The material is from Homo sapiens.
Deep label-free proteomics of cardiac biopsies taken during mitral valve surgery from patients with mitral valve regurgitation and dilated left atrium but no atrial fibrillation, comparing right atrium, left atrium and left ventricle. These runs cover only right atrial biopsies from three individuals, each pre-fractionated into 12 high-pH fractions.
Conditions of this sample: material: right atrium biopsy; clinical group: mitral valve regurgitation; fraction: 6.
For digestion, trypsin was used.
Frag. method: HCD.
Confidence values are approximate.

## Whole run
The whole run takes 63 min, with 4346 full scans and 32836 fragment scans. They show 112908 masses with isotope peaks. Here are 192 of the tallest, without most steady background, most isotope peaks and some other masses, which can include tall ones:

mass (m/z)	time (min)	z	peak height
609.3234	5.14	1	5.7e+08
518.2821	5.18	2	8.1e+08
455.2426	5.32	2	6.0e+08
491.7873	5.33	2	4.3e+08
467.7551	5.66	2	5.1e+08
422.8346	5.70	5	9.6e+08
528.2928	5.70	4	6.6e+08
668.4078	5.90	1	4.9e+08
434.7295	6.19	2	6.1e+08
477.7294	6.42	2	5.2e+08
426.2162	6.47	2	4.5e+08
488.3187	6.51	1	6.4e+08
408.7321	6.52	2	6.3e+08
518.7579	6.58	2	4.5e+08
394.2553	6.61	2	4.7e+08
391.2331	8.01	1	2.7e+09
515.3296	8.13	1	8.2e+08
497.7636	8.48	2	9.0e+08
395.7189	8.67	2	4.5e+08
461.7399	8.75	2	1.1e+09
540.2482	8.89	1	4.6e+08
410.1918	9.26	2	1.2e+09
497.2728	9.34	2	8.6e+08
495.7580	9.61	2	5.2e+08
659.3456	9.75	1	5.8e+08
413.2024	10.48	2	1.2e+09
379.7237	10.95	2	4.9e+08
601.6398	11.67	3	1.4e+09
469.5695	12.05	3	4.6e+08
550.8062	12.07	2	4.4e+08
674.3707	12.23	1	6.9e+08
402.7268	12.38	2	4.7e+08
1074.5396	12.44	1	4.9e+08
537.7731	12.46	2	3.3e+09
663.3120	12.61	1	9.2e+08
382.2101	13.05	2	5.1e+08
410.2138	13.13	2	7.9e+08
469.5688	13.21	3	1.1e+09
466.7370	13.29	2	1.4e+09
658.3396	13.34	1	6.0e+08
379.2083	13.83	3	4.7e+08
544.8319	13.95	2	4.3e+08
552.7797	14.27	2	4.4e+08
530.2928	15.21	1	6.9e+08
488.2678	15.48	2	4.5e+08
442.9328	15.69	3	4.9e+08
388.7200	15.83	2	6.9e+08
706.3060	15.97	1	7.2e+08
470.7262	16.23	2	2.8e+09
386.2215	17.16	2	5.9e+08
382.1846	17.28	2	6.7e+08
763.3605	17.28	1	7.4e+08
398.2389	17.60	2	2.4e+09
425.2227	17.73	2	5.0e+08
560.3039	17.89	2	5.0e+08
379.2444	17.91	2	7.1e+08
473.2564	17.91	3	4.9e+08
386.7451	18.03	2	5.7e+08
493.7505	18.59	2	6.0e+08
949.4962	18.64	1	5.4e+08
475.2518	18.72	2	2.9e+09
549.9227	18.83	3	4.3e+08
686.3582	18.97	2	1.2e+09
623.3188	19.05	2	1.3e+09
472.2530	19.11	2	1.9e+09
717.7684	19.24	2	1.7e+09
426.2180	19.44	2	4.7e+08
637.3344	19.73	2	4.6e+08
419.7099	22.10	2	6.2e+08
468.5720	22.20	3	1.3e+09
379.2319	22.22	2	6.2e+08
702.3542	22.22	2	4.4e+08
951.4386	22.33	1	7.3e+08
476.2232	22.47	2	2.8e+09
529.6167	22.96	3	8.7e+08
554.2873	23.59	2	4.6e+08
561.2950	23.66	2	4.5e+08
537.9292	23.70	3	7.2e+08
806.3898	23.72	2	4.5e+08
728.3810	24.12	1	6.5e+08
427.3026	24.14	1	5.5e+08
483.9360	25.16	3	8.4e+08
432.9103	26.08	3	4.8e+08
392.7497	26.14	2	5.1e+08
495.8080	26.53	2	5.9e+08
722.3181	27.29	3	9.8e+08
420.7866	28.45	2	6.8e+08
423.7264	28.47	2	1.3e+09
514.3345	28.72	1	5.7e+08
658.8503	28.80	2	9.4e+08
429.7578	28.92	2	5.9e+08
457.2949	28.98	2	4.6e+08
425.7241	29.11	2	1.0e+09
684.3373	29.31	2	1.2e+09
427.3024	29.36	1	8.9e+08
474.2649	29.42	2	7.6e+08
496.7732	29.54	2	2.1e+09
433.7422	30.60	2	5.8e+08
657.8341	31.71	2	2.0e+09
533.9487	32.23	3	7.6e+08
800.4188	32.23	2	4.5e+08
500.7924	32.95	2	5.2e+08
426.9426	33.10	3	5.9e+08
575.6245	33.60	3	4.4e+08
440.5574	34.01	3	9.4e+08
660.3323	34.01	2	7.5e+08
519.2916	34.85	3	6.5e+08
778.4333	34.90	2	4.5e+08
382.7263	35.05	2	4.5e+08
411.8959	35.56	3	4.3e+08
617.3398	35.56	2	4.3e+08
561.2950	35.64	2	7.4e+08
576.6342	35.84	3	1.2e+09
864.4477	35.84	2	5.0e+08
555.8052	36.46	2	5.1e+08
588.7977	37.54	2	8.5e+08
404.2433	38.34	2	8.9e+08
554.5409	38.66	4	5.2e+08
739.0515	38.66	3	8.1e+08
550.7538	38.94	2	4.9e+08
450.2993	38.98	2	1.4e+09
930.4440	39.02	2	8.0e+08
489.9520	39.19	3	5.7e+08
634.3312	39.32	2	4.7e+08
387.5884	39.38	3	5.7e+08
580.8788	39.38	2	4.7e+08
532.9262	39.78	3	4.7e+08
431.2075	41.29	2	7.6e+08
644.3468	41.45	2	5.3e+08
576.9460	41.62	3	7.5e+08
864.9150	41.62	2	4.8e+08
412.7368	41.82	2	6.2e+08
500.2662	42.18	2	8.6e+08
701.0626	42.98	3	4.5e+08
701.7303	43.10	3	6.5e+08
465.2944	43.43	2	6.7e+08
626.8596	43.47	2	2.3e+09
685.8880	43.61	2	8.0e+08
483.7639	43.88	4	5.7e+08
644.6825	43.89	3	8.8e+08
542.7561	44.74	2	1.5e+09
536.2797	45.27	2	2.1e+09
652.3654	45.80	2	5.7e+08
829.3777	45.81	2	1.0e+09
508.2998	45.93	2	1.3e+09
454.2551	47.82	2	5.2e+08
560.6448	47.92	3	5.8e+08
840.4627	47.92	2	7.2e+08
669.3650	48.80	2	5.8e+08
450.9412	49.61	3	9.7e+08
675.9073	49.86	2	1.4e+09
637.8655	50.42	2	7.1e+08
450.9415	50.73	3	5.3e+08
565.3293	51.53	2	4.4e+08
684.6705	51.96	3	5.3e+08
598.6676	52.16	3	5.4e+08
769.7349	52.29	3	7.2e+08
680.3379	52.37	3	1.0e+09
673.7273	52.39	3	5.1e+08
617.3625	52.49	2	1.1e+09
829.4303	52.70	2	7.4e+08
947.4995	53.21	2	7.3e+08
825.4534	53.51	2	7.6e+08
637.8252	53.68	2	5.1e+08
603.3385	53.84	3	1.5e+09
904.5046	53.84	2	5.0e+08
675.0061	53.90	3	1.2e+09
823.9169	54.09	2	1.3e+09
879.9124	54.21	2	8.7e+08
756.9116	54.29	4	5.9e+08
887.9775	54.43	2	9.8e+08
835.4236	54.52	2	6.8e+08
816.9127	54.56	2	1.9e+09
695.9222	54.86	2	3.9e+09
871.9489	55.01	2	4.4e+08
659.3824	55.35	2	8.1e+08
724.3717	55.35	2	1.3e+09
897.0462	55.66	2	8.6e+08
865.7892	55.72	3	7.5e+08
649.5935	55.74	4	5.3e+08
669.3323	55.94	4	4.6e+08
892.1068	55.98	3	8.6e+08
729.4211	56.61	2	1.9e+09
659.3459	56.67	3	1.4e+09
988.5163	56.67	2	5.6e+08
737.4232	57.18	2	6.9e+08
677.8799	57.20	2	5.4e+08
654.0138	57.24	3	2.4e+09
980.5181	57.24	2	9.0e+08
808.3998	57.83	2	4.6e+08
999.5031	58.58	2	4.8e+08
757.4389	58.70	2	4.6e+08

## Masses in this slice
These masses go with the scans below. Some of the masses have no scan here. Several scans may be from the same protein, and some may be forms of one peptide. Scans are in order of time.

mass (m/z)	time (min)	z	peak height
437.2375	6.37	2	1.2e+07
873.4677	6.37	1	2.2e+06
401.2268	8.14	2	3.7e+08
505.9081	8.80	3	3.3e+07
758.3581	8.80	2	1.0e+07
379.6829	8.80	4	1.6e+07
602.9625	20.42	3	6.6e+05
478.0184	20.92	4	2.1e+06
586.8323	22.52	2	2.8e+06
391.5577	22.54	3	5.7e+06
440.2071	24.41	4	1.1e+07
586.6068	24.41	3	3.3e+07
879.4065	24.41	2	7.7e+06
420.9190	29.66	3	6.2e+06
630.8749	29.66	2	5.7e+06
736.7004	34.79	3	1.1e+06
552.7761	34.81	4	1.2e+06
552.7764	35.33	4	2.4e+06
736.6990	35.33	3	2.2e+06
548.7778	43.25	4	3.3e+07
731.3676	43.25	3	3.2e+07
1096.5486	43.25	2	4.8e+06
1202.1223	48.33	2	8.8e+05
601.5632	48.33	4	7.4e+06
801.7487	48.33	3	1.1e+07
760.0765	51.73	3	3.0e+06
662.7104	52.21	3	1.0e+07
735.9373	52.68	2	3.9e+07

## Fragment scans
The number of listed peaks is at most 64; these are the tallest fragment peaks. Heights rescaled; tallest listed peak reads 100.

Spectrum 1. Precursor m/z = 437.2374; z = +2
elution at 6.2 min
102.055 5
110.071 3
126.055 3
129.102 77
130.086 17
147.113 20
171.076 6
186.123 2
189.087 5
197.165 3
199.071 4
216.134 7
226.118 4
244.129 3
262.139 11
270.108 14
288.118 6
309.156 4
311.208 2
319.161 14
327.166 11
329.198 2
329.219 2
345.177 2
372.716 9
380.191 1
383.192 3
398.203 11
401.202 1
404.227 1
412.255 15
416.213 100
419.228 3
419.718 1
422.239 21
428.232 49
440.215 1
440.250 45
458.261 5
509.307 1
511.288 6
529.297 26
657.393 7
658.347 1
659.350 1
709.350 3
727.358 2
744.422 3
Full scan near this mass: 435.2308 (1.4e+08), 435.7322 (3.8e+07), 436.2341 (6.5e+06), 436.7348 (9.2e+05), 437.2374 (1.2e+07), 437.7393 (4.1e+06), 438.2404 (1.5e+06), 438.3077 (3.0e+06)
Fragment matches: {"147.113": "y1", "262.139": "y2", "319.161": "y3", "416.213": "y4", "529.297": "y5", "657.393": "y6", "329.198": "y6(2+)", "744.422": "y7", "372.716": "y7(2+)", "345.177": "b3", "458.261": "b4", "727.358": "b7", "129.102": "y1-H2O", "130.086": "y1-NH3", "244.129": "y2-H2O", "398.203": "y4-H2O", "511.288": "y5-H2O", "199.071": "b2-H2O", "327.166": "b3-H2O", "440.250": "b4-H2O", "709.350": "b7-H2O", "102.055": "a1", "189.087": "a2", "428.232": "prec-H2O(2+)", "216.134": "SK internal", "270.108": "PGD internal", "311.208": "SKL-H2O internal", "329.219": "SKL internal", "383.192": "LPGD internal"}
Best match: ESKLPGDK
Confidence in the match: firm

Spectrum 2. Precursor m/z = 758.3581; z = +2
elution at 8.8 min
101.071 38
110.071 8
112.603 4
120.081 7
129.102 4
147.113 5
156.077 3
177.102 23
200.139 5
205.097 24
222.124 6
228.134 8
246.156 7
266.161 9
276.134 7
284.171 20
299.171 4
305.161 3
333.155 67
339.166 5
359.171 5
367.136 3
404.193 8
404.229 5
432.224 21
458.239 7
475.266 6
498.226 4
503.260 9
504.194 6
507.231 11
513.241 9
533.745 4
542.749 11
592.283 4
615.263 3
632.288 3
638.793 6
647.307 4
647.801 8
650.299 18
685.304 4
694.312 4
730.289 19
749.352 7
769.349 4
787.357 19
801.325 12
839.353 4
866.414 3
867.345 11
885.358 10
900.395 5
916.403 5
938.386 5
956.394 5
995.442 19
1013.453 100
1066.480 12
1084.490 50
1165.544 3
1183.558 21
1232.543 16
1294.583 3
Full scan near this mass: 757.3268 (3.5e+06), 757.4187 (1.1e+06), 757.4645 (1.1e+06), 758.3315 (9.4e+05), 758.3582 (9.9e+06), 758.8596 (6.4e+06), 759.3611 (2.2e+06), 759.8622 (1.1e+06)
Fragment matches: {"147.113": "y1", "284.171": "y2", "513.241": "y4", "650.299": "y5", "787.357": "y6", "916.403": "y7", "1013.453": "y8", "507.231": "y8(2+)", "1084.490": "y9", "542.749": "y9(2+)", "1183.558": "y10", "592.283": "y10(2+)", "205.097": "b2", "333.155": "b3", "432.224": "b4", "503.260": "b5", "866.414": "b8", "1232.543": "b11", "685.304": "b12(2+)", "129.102": "y1-H2O", "266.161": "y2-H2O", "632.288": "y5-H2O", "769.349": "y6-H2O", "995.442": "y8-H2O", "498.226": "y8-H2O(2+)", "1066.480": "y9-H2O", "533.745": "y9-H2O(2+)", "1165.544": "y10-H2O", "1294.583": "y11-NH3", "647.307": "y11-H2O(2+)", "647.801": "y11-NH3(2+)", "177.102": "a2", "305.161": "a3", "404.229": "a4", "475.266": "a5", "749.352": "prec-H2O(2+)", "200.139": "QV-CO internal", "228.134": "QV internal", "276.134": "FQ internal", "299.171": "QVA internal", "367.136": "HND internal", "504.194": "HHND internal", "615.263": "PEHHN internal", "730.289": "PEHHND internal", "101.071": "imm(Q)", "110.071": "imm(H)", "120.081": "imm(F)"}
Best match: GFQVAPEHHNDHK
Confidence in the match: firm

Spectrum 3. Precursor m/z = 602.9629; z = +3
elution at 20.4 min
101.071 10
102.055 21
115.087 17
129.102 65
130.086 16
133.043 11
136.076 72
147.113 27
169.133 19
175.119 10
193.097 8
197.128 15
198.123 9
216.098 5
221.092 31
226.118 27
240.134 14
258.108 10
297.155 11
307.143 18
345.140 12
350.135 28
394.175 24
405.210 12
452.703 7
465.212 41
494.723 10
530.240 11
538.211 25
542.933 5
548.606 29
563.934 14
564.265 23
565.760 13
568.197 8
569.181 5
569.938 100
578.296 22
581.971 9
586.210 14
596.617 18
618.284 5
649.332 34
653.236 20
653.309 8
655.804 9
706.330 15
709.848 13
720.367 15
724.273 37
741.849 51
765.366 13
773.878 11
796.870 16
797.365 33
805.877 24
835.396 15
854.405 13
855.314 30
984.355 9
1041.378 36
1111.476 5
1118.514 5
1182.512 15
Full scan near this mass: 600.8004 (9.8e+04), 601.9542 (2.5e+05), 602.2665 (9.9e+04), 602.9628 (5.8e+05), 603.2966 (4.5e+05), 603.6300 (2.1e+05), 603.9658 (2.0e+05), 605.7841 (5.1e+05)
Fragment matches: {"147.113": "y1", "307.143": "y2", "394.175": "y3", "465.212": "y4", "578.296": "y5", "649.332": "y6", "720.367": "y7", "835.396": "y8", "1111.476": "y10", "1182.512": "y11", "655.804": "y12(2+)", "706.330": "y13(2+)", "741.849": "y14(2+)", "805.877": "y15(2+)", "854.405": "y16(2+)", "569.938": "y16(3+)", "197.128": "b2", "129.102": "y1-H2O", "130.086": "y1-NH3", "1118.514": "y11-CH4SO", "709.848": "y14-CH4SO(2+)", "773.878": "y15-CH4SO(2+)", "796.870": "y15-H2O(2+)", "797.365": "y15-NH3(2+)", "169.133": "a2", "258.108": "DAA internal", "297.155": "PQA internal", "101.071": "imm(Q)", "102.055": "imm(E)", "133.043": "imm(C(cam))"}
Best match: VPQATKAEM(+15.99)DAAIASC(+57.02)K
Confidence in the match: firm

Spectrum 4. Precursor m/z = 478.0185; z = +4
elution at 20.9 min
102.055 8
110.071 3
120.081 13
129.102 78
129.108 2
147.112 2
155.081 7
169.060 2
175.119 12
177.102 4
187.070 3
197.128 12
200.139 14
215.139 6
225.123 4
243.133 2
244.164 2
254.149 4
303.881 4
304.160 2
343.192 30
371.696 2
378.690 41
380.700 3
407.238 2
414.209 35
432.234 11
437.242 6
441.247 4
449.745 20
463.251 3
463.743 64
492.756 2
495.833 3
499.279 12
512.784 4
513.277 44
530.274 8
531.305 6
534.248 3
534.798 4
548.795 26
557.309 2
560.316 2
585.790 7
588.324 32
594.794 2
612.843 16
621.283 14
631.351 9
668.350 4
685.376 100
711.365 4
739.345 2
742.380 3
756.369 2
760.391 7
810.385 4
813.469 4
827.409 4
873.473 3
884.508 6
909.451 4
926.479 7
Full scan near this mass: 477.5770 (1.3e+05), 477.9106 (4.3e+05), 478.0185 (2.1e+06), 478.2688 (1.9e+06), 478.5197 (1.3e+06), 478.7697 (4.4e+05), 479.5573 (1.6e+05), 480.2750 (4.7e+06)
Fragment matches: {"175.119": "y1", "432.234": "y3", "531.305": "y4", "588.324": "y5", "685.376": "y6", "343.192": "y6(2+)", "813.469": "y7", "407.238": "y7(2+)", "884.508": "y8", "756.369": "b7", "378.690": "b7(2+)", "827.409": "b8", "414.209": "b8(2+)", "926.479": "b9", "463.743": "b9(2+)", "513.277": "b10(2+)", "548.795": "b11(2+)", "612.843": "b12(2+)", "441.247": "b13(3+)", "668.350": "y6-NH3", "739.345": "b7-NH3", "810.385": "b8-NH3", "909.451": "b9-NH3", "155.081": "PG internal", "187.070": "DA internal", "200.139": "AK internal", "254.149": "PGV internal", "102.055": "imm(E)"}
Best match: RRAEAGDAVVAKPGVWAR
Confidence in the match: firm

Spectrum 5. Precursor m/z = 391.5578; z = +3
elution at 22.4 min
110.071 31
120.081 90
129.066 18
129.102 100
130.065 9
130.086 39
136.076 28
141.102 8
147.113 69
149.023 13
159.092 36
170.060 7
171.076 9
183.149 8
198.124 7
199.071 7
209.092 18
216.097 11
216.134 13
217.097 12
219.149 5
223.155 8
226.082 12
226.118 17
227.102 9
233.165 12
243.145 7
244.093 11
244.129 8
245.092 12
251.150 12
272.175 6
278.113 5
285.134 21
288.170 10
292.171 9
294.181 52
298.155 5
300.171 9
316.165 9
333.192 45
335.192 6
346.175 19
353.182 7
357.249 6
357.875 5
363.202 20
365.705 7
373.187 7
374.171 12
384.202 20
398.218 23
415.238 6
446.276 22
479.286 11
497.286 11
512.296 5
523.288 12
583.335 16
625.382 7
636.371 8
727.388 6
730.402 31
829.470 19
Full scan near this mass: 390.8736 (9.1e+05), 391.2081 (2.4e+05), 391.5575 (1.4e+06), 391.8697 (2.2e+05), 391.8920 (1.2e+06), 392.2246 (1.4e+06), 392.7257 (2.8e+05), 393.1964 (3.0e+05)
Fragment matches: {"147.113": "y1", "333.192": "y2", "446.276": "y3", "583.335": "y4", "292.171": "y4(2+)", "730.402": "y5", "365.705": "y5(2+)", "829.470": "y6", "415.238": "y6(2+)", "479.286": "y7(2+)", "357.875": "y8(3+)", "216.097": "b2", "727.388": "b6", "129.102": "y1-H2O", "130.086": "y1-NH3", "316.165": "y2-NH3", "199.071": "b2-NH3", "223.155": "HI-CO internal", "243.145": "NK internal", "251.150": "HI internal", "272.175": "IW-CO internal", "285.134": "FH internal", "300.171": "IW internal", "384.202": "VFH internal", "398.218": "FHI internal", "497.286": "VFHI internal", "512.296": "KVFH internal", "110.071": "imm(H)", "120.081": "imm(F)", "159.092": "imm(W)"}
Best match: TNKVFHIWK
Confidence in the match: firm

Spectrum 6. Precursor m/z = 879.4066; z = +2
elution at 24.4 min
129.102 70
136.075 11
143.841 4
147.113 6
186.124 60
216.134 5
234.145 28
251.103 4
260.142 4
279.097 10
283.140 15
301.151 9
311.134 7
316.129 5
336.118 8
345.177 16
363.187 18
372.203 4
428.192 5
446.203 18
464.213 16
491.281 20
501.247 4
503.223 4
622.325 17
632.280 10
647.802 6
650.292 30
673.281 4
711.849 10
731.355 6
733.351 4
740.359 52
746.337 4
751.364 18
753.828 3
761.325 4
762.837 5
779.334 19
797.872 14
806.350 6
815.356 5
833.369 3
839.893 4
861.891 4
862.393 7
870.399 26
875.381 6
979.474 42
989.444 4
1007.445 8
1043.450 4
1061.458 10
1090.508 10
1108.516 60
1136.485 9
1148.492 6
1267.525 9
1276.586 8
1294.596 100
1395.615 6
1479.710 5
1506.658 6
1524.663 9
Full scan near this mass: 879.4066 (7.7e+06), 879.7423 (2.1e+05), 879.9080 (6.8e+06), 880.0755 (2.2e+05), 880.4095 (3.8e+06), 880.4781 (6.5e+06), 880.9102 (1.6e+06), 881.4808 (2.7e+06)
Fragment matches: {"147.113": "y1", "234.145": "y2", "363.187": "y3", "491.281": "y4", "622.325": "y5", "751.364": "y6", "979.474": "y8", "1108.516": "y9", "1294.596": "y10", "647.802": "y10(2+)", "711.849": "y11(2+)", "1479.710": "y12", "740.359": "y12(2+)", "797.872": "y13(2+)", "279.097": "b2", "336.118": "b3", "464.213": "b4", "650.292": "b5", "779.334": "b6", "1007.445": "b8", "1136.485": "b9", "1267.525": "b10", "1395.615": "b11", "1524.663": "b12", "762.837": "b12(2+)", "806.350": "b13(2+)", "129.102": "y1-H2O", "216.134": "y2-H2O", "345.177": "y3-H2O", "733.351": "y6-H2O", "862.393": "y7-H2O", "1090.508": "y9-H2O", "1276.586": "y10-H2O", "731.355": "y12-H2O(2+)", "446.203": "b4-H2O", "632.280": "b5-H2O", "761.325": "b6-H2O", "1506.658": "b12-H2O", "753.828": "b12-H2O(2+)", "251.103": "a2", "870.399": "prec-H2O(2+)", "186.124": "GK internal", "260.142": "MK internal", "301.151": "DGK internal", "316.129": "WE internal", "372.203": "GKW internal", "501.247": "GKWE internal", "136.075": "imm(Y)"}
Best match: YDGKWEVEEMKESK
Confidence in the match: firm

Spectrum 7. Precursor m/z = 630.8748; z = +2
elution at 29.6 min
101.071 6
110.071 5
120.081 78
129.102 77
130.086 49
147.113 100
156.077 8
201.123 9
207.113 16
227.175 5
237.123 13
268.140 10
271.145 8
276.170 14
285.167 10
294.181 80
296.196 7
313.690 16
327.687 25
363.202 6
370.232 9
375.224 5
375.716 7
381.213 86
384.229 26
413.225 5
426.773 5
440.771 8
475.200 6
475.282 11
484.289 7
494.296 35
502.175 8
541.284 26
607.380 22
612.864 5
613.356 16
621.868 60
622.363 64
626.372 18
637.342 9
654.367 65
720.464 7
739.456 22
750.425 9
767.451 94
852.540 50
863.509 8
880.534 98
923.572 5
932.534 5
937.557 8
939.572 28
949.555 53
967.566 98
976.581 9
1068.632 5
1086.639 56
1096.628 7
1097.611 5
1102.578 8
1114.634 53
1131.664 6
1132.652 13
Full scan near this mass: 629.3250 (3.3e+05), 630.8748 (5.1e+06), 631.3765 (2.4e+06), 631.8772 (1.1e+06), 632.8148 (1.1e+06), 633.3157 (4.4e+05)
Fragment matches: {"147.113": "y1", "294.181": "y2", "381.213": "y3", "494.296": "y4", "607.380": "y5", "720.464": "y6", "976.581": "y8", "285.167": "b2", "413.225": "b3", "541.284": "b4", "654.367": "b5", "327.687": "b5(2+)", "767.451": "b6", "384.229": "b6(2+)", "880.534": "b7", "440.771": "b7(2+)", "967.566": "b8", "484.289": "b8(2+)", "1114.634": "b9", "129.102": "y1-H2O", "130.086": "y1-NH3", "276.170": "y2-H2O", "363.202": "y3-H2O", "268.140": "b2-NH3", "637.342": "b5-NH3", "750.425": "b6-NH3", "375.224": "b6-H2O(2+)", "375.716": "b6-NH3(2+)", "863.509": "b7-NH3", "949.555": "b8-H2O", "475.282": "b8-H2O(2+)", "1096.628": "b9-H2O", "1097.611": "b9-NH3", "101.071": "a1", "626.372": "a5", "739.456": "a6", "852.540": "a7", "939.572": "a8", "1086.639": "a9", "621.868": "prec-H2O(2+)", "622.363": "prec-NH3(2+)", "201.123": "LS internal", "227.175": "IL internal", "120.081": "imm(F)"}
Best match: QRQQILLSFK
Confidence in the match: firm

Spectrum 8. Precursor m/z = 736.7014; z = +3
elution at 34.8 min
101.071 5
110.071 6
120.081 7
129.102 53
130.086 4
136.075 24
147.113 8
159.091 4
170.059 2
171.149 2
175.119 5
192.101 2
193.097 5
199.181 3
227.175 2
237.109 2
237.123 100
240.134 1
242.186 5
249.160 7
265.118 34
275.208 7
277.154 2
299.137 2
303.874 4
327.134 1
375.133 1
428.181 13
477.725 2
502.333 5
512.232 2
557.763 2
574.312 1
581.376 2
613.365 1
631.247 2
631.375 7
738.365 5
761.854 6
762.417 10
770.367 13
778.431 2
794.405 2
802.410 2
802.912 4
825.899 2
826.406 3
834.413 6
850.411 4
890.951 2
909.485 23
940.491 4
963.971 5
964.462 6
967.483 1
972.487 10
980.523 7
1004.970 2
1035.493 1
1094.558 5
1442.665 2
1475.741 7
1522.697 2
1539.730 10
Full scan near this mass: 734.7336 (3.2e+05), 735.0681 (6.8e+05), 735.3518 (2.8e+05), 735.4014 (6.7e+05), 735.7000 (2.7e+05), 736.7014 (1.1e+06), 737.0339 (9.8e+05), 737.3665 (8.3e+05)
Fragment matches: {"147.113": "y1", "275.208": "y2", "502.333": "y4", "631.375": "y5", "762.417": "y6", "909.485": "y7", "980.523": "y8", "1094.558": "y9", "1442.665": "y12", "1539.730": "y13", "770.367": "y13(2+)", "834.413": "y14(2+)", "890.951": "y15(2+)", "972.487": "y16(2+)", "265.118": "b2", "428.181": "b3", "967.483": "b8", "557.763": "b9(2+)", "129.102": "y1-H2O", "130.086": "y1-NH3", "613.365": "y5-H2O", "1522.697": "y13-NH3", "738.365": "y13-CH4SO(2+)", "761.854": "y13-NH3(2+)", "802.410": "y14-CH4SO(2+)", "825.899": "y14-NH3(2+)", "940.491": "y16-CH4SO(2+)", "963.971": "y16-NH3(2+)", "237.123": "a2", "242.186": "LK internal", "249.160": "YL-CO internal", "277.154": "YL internal", "299.137": "PSN internal", "327.134": "YY internal", "375.133": "MEN internal", "631.247": "PSNM(+15.99)NA internal", "120.081": "imm(F)", "136.075": "imm(Y)", "826.406": "y14-NH3(2+) iso1"}
Best match: TYYLKPSNM(+15.99)NAFMENLKK
Confidence in the match: firm

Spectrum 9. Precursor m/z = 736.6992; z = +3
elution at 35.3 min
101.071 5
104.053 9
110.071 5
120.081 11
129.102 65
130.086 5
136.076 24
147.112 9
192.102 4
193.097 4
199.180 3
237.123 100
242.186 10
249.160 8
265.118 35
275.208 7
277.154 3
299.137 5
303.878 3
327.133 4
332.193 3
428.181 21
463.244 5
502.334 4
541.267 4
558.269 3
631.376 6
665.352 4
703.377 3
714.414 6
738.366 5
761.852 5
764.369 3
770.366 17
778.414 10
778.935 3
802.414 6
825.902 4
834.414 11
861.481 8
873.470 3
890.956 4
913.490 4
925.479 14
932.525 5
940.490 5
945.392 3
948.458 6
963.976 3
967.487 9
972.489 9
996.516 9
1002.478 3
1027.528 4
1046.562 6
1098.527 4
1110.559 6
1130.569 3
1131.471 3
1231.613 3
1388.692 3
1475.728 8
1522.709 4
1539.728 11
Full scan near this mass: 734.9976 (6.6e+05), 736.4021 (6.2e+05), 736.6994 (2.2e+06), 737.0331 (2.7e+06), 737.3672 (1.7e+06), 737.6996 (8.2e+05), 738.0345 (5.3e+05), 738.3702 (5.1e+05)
Same precursor as scan 8. A modification may sit on another residue here, which would move the fragments between the two sites. Recurring here: scan 8's y2, y4, y5, y13, y13(2+), y14(2+), y15(2+) and y16(2+).
Fragment matches: {"147.112": "y1", "275.208": "y2", "502.334": "y4", "631.376": "y5", "778.414": "y6", "925.479": "y7", "463.244": "y7(2+)", "996.516": "y8", "1110.559": "y9", "1539.728": "y13", "770.366": "y13(2+)", "834.414": "y14(2+)", "890.956": "y15(2+)", "972.489": "y16(2+)", "265.118": "b2", "428.181": "b3", "541.267": "b4", "967.487": "b8", "1098.527": "b9", "129.102": "y1-H2O", "130.086": "y1-NH3", "714.414": "y6-CH4SO", "861.481": "y7-CH4SO", "1046.562": "y9-CH4SO", "1475.728": "y13-CH4SO", "1522.709": "y13-NH3", "738.366": "y13-CH4SO(2+)", "761.852": "y13-NH3(2+)", "802.414": "y14-CH4SO(2+)", "825.902": "y14-NH3(2+)", "940.490": "y16-CH4SO(2+)", "963.976": "y16-NH3(2+)", "237.123": "a2", "242.186": "LK internal", "249.160": "YL-CO internal", "277.154": "YL internal", "299.137": "PSN internal", "327.133": "YY internal", "104.053": "imm(M)", "120.081": "imm(F)", "136.076": "imm(Y)"}
Best match: TYYLKPSNMNAFM(+15.99)ENLKK
Confidence in the match: firm

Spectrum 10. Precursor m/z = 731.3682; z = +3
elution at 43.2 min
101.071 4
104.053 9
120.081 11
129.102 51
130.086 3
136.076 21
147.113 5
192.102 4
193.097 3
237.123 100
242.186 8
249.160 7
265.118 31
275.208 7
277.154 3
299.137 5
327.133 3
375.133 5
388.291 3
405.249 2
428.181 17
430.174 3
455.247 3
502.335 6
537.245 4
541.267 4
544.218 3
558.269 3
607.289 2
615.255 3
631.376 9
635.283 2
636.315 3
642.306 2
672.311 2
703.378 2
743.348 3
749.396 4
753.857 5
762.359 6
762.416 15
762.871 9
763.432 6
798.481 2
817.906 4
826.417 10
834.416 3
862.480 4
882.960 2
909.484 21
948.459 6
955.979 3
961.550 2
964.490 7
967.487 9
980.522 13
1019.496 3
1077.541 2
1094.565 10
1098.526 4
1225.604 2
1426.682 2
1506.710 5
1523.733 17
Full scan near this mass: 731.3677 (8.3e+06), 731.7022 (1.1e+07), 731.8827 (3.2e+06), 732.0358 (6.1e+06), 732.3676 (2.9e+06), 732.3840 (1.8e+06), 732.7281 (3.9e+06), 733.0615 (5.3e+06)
Relative to scan 9, this peptide measures about 15.99 Da lighter. The peaks in common include scan 9's b3, b4, b8, b9, y1, y2, y4 and y5. Moved by the same mass, divided by the ion's charge: scan 9's y6 to 762.416, y7 to 909.484, y7(2+) to 455.247, y8 to 980.522, y9 to 1094.565.
Fragment matches: {"147.113": "y1", "275.208": "y2", "388.291": "y3", "502.335": "y4", "631.376": "y5", "762.416": "y6", "909.484": "y7", "455.247": "y7(2+)", "980.522": "y8", "1094.565": "y9", "1225.604": "y10", "1426.682": "y12", "1523.733": "y13", "826.417": "y14(2+)", "882.960": "y15(2+)", "964.490": "y16(2+)", "265.118": "b2", "428.181": "b3", "541.267": "b4", "967.487": "b8", "1098.526": "b9", "642.306": "b11(2+)", "129.102": "y1-H2O", "130.086": "y1-NH3", "1077.541": "y9-NH3", "1506.710": "y13-NH3", "753.857": "y13-NH3(2+)", "817.906": "y14-NH3(2+)", "955.979": "y16-NH3(2+)", "237.123": "a2", "242.186": "LK internal", "249.160": "YL-CO internal", "277.154": "YL internal", "299.137": "PSN internal", "327.133": "YY internal", "375.133": "MEN internal", "405.249": "YLK internal", "430.174": "PSNM internal", "544.218": "PSNMN internal", "615.255": "PSNMNA internal", "104.053": "imm(M)", "120.081": "imm(F)", "136.076": "imm(Y)"}
Best match: TYYLKPSNMNAFMENLKK
Confidence in the match: firm

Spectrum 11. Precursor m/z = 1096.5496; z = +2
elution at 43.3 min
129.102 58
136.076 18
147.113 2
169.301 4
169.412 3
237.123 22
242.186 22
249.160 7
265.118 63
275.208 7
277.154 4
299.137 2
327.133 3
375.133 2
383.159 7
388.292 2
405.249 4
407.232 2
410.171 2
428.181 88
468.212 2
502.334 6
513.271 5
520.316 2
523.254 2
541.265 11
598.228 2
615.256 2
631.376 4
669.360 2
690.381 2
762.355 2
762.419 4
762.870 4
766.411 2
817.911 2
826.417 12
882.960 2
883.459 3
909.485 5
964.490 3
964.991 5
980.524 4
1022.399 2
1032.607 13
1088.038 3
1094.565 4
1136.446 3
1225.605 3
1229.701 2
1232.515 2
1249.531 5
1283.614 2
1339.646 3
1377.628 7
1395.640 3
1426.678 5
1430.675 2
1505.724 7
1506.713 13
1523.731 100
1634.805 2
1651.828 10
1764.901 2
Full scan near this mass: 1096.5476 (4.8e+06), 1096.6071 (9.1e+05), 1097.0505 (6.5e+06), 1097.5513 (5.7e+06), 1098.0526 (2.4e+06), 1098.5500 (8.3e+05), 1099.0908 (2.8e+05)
Same neutral mass as scan 10, at another charge and at about the same time. Shared peaks include that scan's y8, y9, y10, y12, y13, y14(2+), y15(2+) and y16(2+).
Fragment matches: {"147.113": "y1", "275.208": "y2", "388.292": "y3", "502.334": "y4", "631.376": "y5", "762.419": "y6", "909.485": "y7", "980.524": "y8", "1094.565": "y9", "1225.605": "y10", "1339.646": "y11", "1426.678": "y12", "1523.731": "y13", "1651.828": "y14", "826.417": "y14(2+)", "1764.901": "y15", "882.960": "y15(2+)", "964.490": "y16(2+)", "265.118": "b2", "428.181": "b3", "541.265": "b4", "669.360": "b5", "766.411": "b6", "1283.614": "b11", "1430.675": "b12", "129.102": "y1-H2O", "1505.724": "y13-H2O", "1506.713": "y13-NH3", "1634.805": "y14-NH3", "817.911": "y14-NH3(2+)", "410.171": "b3-H2O", "523.254": "b4-H2O", "237.123": "a2", "513.271": "a4", "1088.038": "prec-NH3(2+)", "242.186": "LK internal", "249.160": "YL-CO internal", "277.154": "YL internal", "299.137": "PSN internal", "327.133": "YY internal", "375.133": "MEN internal", "405.249": "YLK internal", "615.256": "PSNMNA internal", "136.076": "imm(Y)", "883.459": "y15(2+) iso1", "964.991": "y16(2+) iso1"}
Best match: TYYLKPSNMNAFMENLKK
Confidence in the match: firm

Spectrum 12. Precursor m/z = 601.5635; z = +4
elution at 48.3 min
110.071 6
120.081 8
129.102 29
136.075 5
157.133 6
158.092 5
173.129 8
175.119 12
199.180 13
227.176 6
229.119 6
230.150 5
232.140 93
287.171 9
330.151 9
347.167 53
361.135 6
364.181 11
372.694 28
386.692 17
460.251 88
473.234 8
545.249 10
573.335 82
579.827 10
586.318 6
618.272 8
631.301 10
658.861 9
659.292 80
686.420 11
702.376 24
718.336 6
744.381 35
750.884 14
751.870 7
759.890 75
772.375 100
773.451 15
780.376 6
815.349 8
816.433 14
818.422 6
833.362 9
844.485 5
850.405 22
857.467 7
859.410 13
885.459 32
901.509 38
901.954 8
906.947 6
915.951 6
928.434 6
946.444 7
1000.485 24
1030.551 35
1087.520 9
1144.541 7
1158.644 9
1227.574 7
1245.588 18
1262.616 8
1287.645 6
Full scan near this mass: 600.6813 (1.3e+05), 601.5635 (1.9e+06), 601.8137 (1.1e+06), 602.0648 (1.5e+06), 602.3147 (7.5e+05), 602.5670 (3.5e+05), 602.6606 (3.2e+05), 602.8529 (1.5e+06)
Fragment matches: {"175.119": "y1", "232.140": "y2", "347.167": "y3", "460.251": "y4", "573.335": "y5", "287.171": "y5(2+)", "686.420": "y6", "773.451": "y7", "844.485": "y8", "901.509": "y9", "1030.551": "y10", "1158.644": "y11", "579.827": "y11(2+)", "658.861": "y13(2+)", "702.376": "y14(2+)", "759.890": "y15(2+)", "816.433": "y16(2+)", "545.249": "b4", "659.292": "b5", "330.151": "b5(2+)", "772.375": "b6", "386.692": "b6(2+)", "885.459": "b7", "1000.485": "b8", "1087.520": "b9", "1144.541": "b10", "1245.588": "b11", "751.870": "b13(2+)", "780.376": "b14(2+)", "859.410": "b16(2+)", "915.951": "b17(2+)", "158.092": "y1-NH3", "750.884": "y15-H2O(2+)", "1227.574": "b11-H2O", "850.405": "b16-H2O(2+)", "906.947": "b17-H2O(2+)", "631.301": "a5", "744.381": "a6", "857.467": "a7", "199.180": "LI-CO internal", "227.176": "LI internal", "229.119": "ID internal", "230.150": "TK internal", "361.135": "DSGT internal"}
Best match: ERVC(+57.02)NLIDSGTKEGASILLDGR
Confidence in the match: firm

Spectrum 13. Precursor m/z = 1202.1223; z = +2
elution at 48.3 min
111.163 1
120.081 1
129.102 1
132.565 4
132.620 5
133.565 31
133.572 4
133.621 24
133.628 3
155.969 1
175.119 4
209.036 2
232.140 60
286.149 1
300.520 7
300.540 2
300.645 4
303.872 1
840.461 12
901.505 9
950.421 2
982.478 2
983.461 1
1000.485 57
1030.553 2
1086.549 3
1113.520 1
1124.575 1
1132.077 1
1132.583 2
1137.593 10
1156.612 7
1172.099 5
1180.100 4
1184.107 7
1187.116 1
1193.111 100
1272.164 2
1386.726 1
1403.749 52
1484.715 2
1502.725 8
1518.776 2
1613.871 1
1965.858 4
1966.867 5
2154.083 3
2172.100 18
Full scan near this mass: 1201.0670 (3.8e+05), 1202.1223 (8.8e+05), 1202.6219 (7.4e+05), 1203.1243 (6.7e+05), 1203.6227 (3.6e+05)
The same neutral mass as scan 12, at another charge and at about the same time. Recurring here: that scan's b8, y1, y2, y9 and y10.
Fragment matches: {"175.119": "y1", "232.140": "y2", "901.505": "y9", "1030.553": "y10", "1403.749": "y14", "1518.776": "y15", "1137.593": "y21(2+)", "286.149": "b2", "1000.485": "b8", "1502.725": "b13", "2172.100": "b20", "1086.549": "b20(2+)", "1386.726": "y14-NH3", "982.478": "b8-H2O", "983.461": "b8-NH3", "1484.715": "b13-H2O", "2154.083": "b20-H2O", "1193.111": "prec-H2O(2+)"}
Best match: ERVC(+57.02)NLIDSGTKEGASILLDGR
Confidence in the match: good

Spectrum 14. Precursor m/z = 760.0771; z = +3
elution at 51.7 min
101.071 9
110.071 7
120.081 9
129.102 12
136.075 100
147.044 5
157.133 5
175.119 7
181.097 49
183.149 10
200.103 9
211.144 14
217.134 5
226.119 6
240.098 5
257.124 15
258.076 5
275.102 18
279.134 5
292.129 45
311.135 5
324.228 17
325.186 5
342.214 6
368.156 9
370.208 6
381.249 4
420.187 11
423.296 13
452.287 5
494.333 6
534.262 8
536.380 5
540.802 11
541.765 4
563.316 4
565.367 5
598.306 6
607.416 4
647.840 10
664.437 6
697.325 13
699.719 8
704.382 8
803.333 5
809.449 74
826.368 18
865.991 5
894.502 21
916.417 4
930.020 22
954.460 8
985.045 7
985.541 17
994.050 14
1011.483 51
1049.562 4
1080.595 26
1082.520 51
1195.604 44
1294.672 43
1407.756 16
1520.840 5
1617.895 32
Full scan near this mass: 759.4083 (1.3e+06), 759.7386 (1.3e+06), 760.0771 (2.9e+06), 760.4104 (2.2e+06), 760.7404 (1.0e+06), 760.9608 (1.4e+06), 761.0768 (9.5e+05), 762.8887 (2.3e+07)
Fragment matches: {"175.119": "y1", "534.262": "y6", "697.325": "y7", "826.368": "y8", "954.460": "y9", "1011.483": "y10", "1082.520": "y11", "541.765": "y11(2+)", "1195.604": "y12", "598.306": "y12(2+)", "1294.672": "y13", "647.840": "y13(2+)", "1407.756": "y14", "704.382": "y14(2+)", "1520.840": "y15", "1617.895": "y16", "809.449": "y16(2+)", "865.991": "y17(2+)", "894.502": "y18(2+)", "930.020": "y19(2+)", "994.050": "y20(2+)", "292.129": "b2", "420.187": "b3", "985.045": "y20-H2O(2+)", "985.541": "y20-NH3(2+)", "1049.562": "y21-NH3(2+)", "275.102": "b2-NH3", "183.149": "LP-CO internal", "200.103": "QA internal", "211.144": "LP internal", "257.124": "QQ internal", "324.228": "LPL internal", "370.208": "QAGL internal", "381.249": "GLPL internal", "423.296": "PLIV internal", "536.380": "PLIVL internal", "607.416": "PLIVLA internal", "101.071": "imm(Q)", "136.075": "imm(Y)"}
Best match: YQQAGLPLIVLAGKEYGAGSSR
Confidence in the match: firm

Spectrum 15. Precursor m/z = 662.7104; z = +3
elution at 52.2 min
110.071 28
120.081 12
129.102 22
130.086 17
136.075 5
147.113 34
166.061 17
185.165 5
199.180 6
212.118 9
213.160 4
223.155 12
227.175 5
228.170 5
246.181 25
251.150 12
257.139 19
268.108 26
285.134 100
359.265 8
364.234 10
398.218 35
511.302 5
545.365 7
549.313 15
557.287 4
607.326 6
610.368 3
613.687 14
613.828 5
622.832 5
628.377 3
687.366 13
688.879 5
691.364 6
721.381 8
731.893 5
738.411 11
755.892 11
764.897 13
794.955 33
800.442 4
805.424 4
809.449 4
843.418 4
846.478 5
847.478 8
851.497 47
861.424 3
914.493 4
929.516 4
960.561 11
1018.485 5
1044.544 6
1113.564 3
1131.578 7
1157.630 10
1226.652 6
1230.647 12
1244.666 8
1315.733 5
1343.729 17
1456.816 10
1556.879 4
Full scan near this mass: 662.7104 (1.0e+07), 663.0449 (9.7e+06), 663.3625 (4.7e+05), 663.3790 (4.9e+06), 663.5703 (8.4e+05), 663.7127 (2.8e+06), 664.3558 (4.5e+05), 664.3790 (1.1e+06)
Fragment matches: {"147.113": "y1", "246.181": "y2", "359.265": "y3", "545.365": "y5", "688.879": "y12(2+)", "738.411": "y13(2+)", "794.955": "y14(2+)", "851.497": "y15(2+)", "613.687": "y16(3+)", "285.134": "b2", "398.218": "b3", "511.302": "b4", "610.368": "b5", "607.326": "b10(2+)", "721.381": "b12(2+)", "764.897": "b13(2+)", "129.102": "y1-H2O", "130.086": "y1-NH3", "228.170": "y2-H2O", "755.892": "b13-H2O(2+)", "805.424": "b14-H2O(2+)", "257.139": "a2", "185.165": "LV-CO internal", "199.180": "IL-CO internal", "213.160": "LV internal", "223.155": "HI-CO internal", "227.175": "IL internal", "251.150": "HI internal", "364.234": "HIL internal", "110.071": "imm(H)", "120.081": "imm(F)"}
Best match: FHILVANRDFIDSVLVK
Confidence in the match: firm

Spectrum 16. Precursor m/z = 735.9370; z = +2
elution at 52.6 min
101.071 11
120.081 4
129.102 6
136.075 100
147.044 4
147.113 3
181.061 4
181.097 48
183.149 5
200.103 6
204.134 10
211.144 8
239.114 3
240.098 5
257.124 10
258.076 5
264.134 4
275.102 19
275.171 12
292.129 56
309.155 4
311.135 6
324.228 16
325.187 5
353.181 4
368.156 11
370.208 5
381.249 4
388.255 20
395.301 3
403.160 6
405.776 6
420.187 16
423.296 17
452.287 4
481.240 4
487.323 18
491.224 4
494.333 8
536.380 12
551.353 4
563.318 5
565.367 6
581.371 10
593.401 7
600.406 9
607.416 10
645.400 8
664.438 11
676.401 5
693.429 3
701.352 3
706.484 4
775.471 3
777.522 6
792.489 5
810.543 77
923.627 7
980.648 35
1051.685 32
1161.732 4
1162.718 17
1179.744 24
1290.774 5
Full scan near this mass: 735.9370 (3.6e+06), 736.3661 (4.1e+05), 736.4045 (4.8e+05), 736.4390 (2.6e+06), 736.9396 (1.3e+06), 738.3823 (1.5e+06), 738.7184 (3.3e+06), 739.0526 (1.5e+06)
Compared with scan 14, this peptide measures about 807.35 Da lighter. Shared peaks include scan 14's b2 and b3. Moved by the same mass: scan 14's y9 to 147.113 (y1 here), y10 to 204.134 (y2 here), y11 to 275.171 (y3 here), y12 to 388.255 (y4 here), y13 to 487.323 (y5 here).
Fragment matches: {"147.113": "y1", "204.134": "y2", "275.171": "y3", "388.255": "y4", "487.323": "y5", "600.406": "y6", "810.543": "y8", "405.776": "y8(2+)", "923.627": "y9", "980.648": "y10", "1051.685": "y11", "1179.744": "y12", "292.129": "b2", "420.187": "b3", "491.224": "b4", "129.102": "y1-H2O", "1162.718": "y12-NH3", "1290.774": "y13-NH3", "275.102": "b2-NH3", "403.160": "b3-NH3", "264.134": "a2", "183.149": "LP-CO internal", "200.103": "QA internal", "211.144": "LP internal", "257.124": "QQ internal", "324.228": "LPL internal", "370.208": "QAGL internal", "381.249": "GLPL internal", "423.296": "PLIV internal", "536.380": "PLIVL internal", "607.416": "PLIVLA internal", "101.071": "imm(Q)", "136.075": "imm(Y)"}
Best match: YQQAGLPLIVLAGK
Confidence in the match: firm

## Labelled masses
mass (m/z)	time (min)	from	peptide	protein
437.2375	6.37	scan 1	ESKLPGDK	CANX
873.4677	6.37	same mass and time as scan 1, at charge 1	ESKLPGDK	CANX
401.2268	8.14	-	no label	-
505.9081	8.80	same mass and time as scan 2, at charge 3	GFQVAPEHHNDHK	ACO1
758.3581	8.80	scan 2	GFQVAPEHHNDHK	ACO1
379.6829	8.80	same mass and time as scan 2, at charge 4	GFQVAPEHHNDHK	ACO1
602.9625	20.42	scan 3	VPQATKAEM(+15.99)DAAIASC(+57.02)K	ALDH6A1
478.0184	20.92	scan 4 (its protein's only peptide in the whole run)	RRAEAGDAVVAKPGVWAR	TIMM29 (rests on one peptide)
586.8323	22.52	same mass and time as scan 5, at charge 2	TNKVFHIWK	NIPSNAP3B
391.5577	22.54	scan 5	TNKVFHIWK	NIPSNAP3B
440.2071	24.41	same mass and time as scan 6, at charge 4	YDGKWEVEEMKESK	CANX
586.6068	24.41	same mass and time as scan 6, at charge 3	YDGKWEVEEMKESK	CANX
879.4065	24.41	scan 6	YDGKWEVEEMKESK	CANX
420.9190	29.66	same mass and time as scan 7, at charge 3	QRQQILLSFK	ANXA11
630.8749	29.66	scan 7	QRQQILLSFK	ANXA11
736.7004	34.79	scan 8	TYYLKPSNM(+15.99)NAFMENLKK	NIPSNAP3B
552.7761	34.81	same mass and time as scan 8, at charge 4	TYYLKPSNM(+15.99)NAFMENLKK	NIPSNAP3B
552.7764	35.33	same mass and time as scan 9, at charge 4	TYYLKPSNMNAFM(+15.99)ENLKK	NIPSNAP3B
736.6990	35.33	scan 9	TYYLKPSNMNAFM(+15.99)ENLKK	NIPSNAP3B
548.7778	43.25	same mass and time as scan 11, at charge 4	TYYLKPSNMNAFMENLKK	NIPSNAP3B
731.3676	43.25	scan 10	TYYLKPSNMNAFMENLKK	NIPSNAP3B
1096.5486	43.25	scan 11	TYYLKPSNMNAFMENLKK	NIPSNAP3B
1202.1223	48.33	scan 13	ERVC(+57.02)NLIDSGTKEGASILLDGR	ALDH6A1
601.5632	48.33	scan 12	ERVC(+57.02)NLIDSGTKEGASILLDGR	ALDH6A1
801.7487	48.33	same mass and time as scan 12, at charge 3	ERVC(+57.02)NLIDSGTKEGASILLDGR	ALDH6A1
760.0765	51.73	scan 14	YQQAGLPLIVLAGKEYGAGSSR	ACO1
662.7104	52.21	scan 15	FHILVANRDFIDSVLVK	TOM1L2
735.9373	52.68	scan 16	YQQAGLPLIVLAGK	ACO1

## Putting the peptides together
- Scans 1 and 6: 2 peptides of Calnexin (CANX, P27824). These scans cover residues 100-118 of its 592 residues.
- Scans 2, 14 and 16: 3 peptides of Cytoplasmic aconitate hydratase (ACO1, P21399). These scans cover residues 401-413 and 759-780 of its 889 residues.
- Scans 3, 12 and 13: 2 peptides of Methylmalonate-semialdehyde/malonate-semialdehyde dehydrogenase [acylating], mitochondrial (ALDH6A1, Q02252). These scans cover residues 71-87 and 365-386 of its 535 residues.
- Scans 5, 8, 9, 10 and 11: 2 peptides of Protein NipSnap homolog 3B (NIPSNAP3B, Q9BS92). These scans cover residues 41-58 and 81-89 of its 247 residues.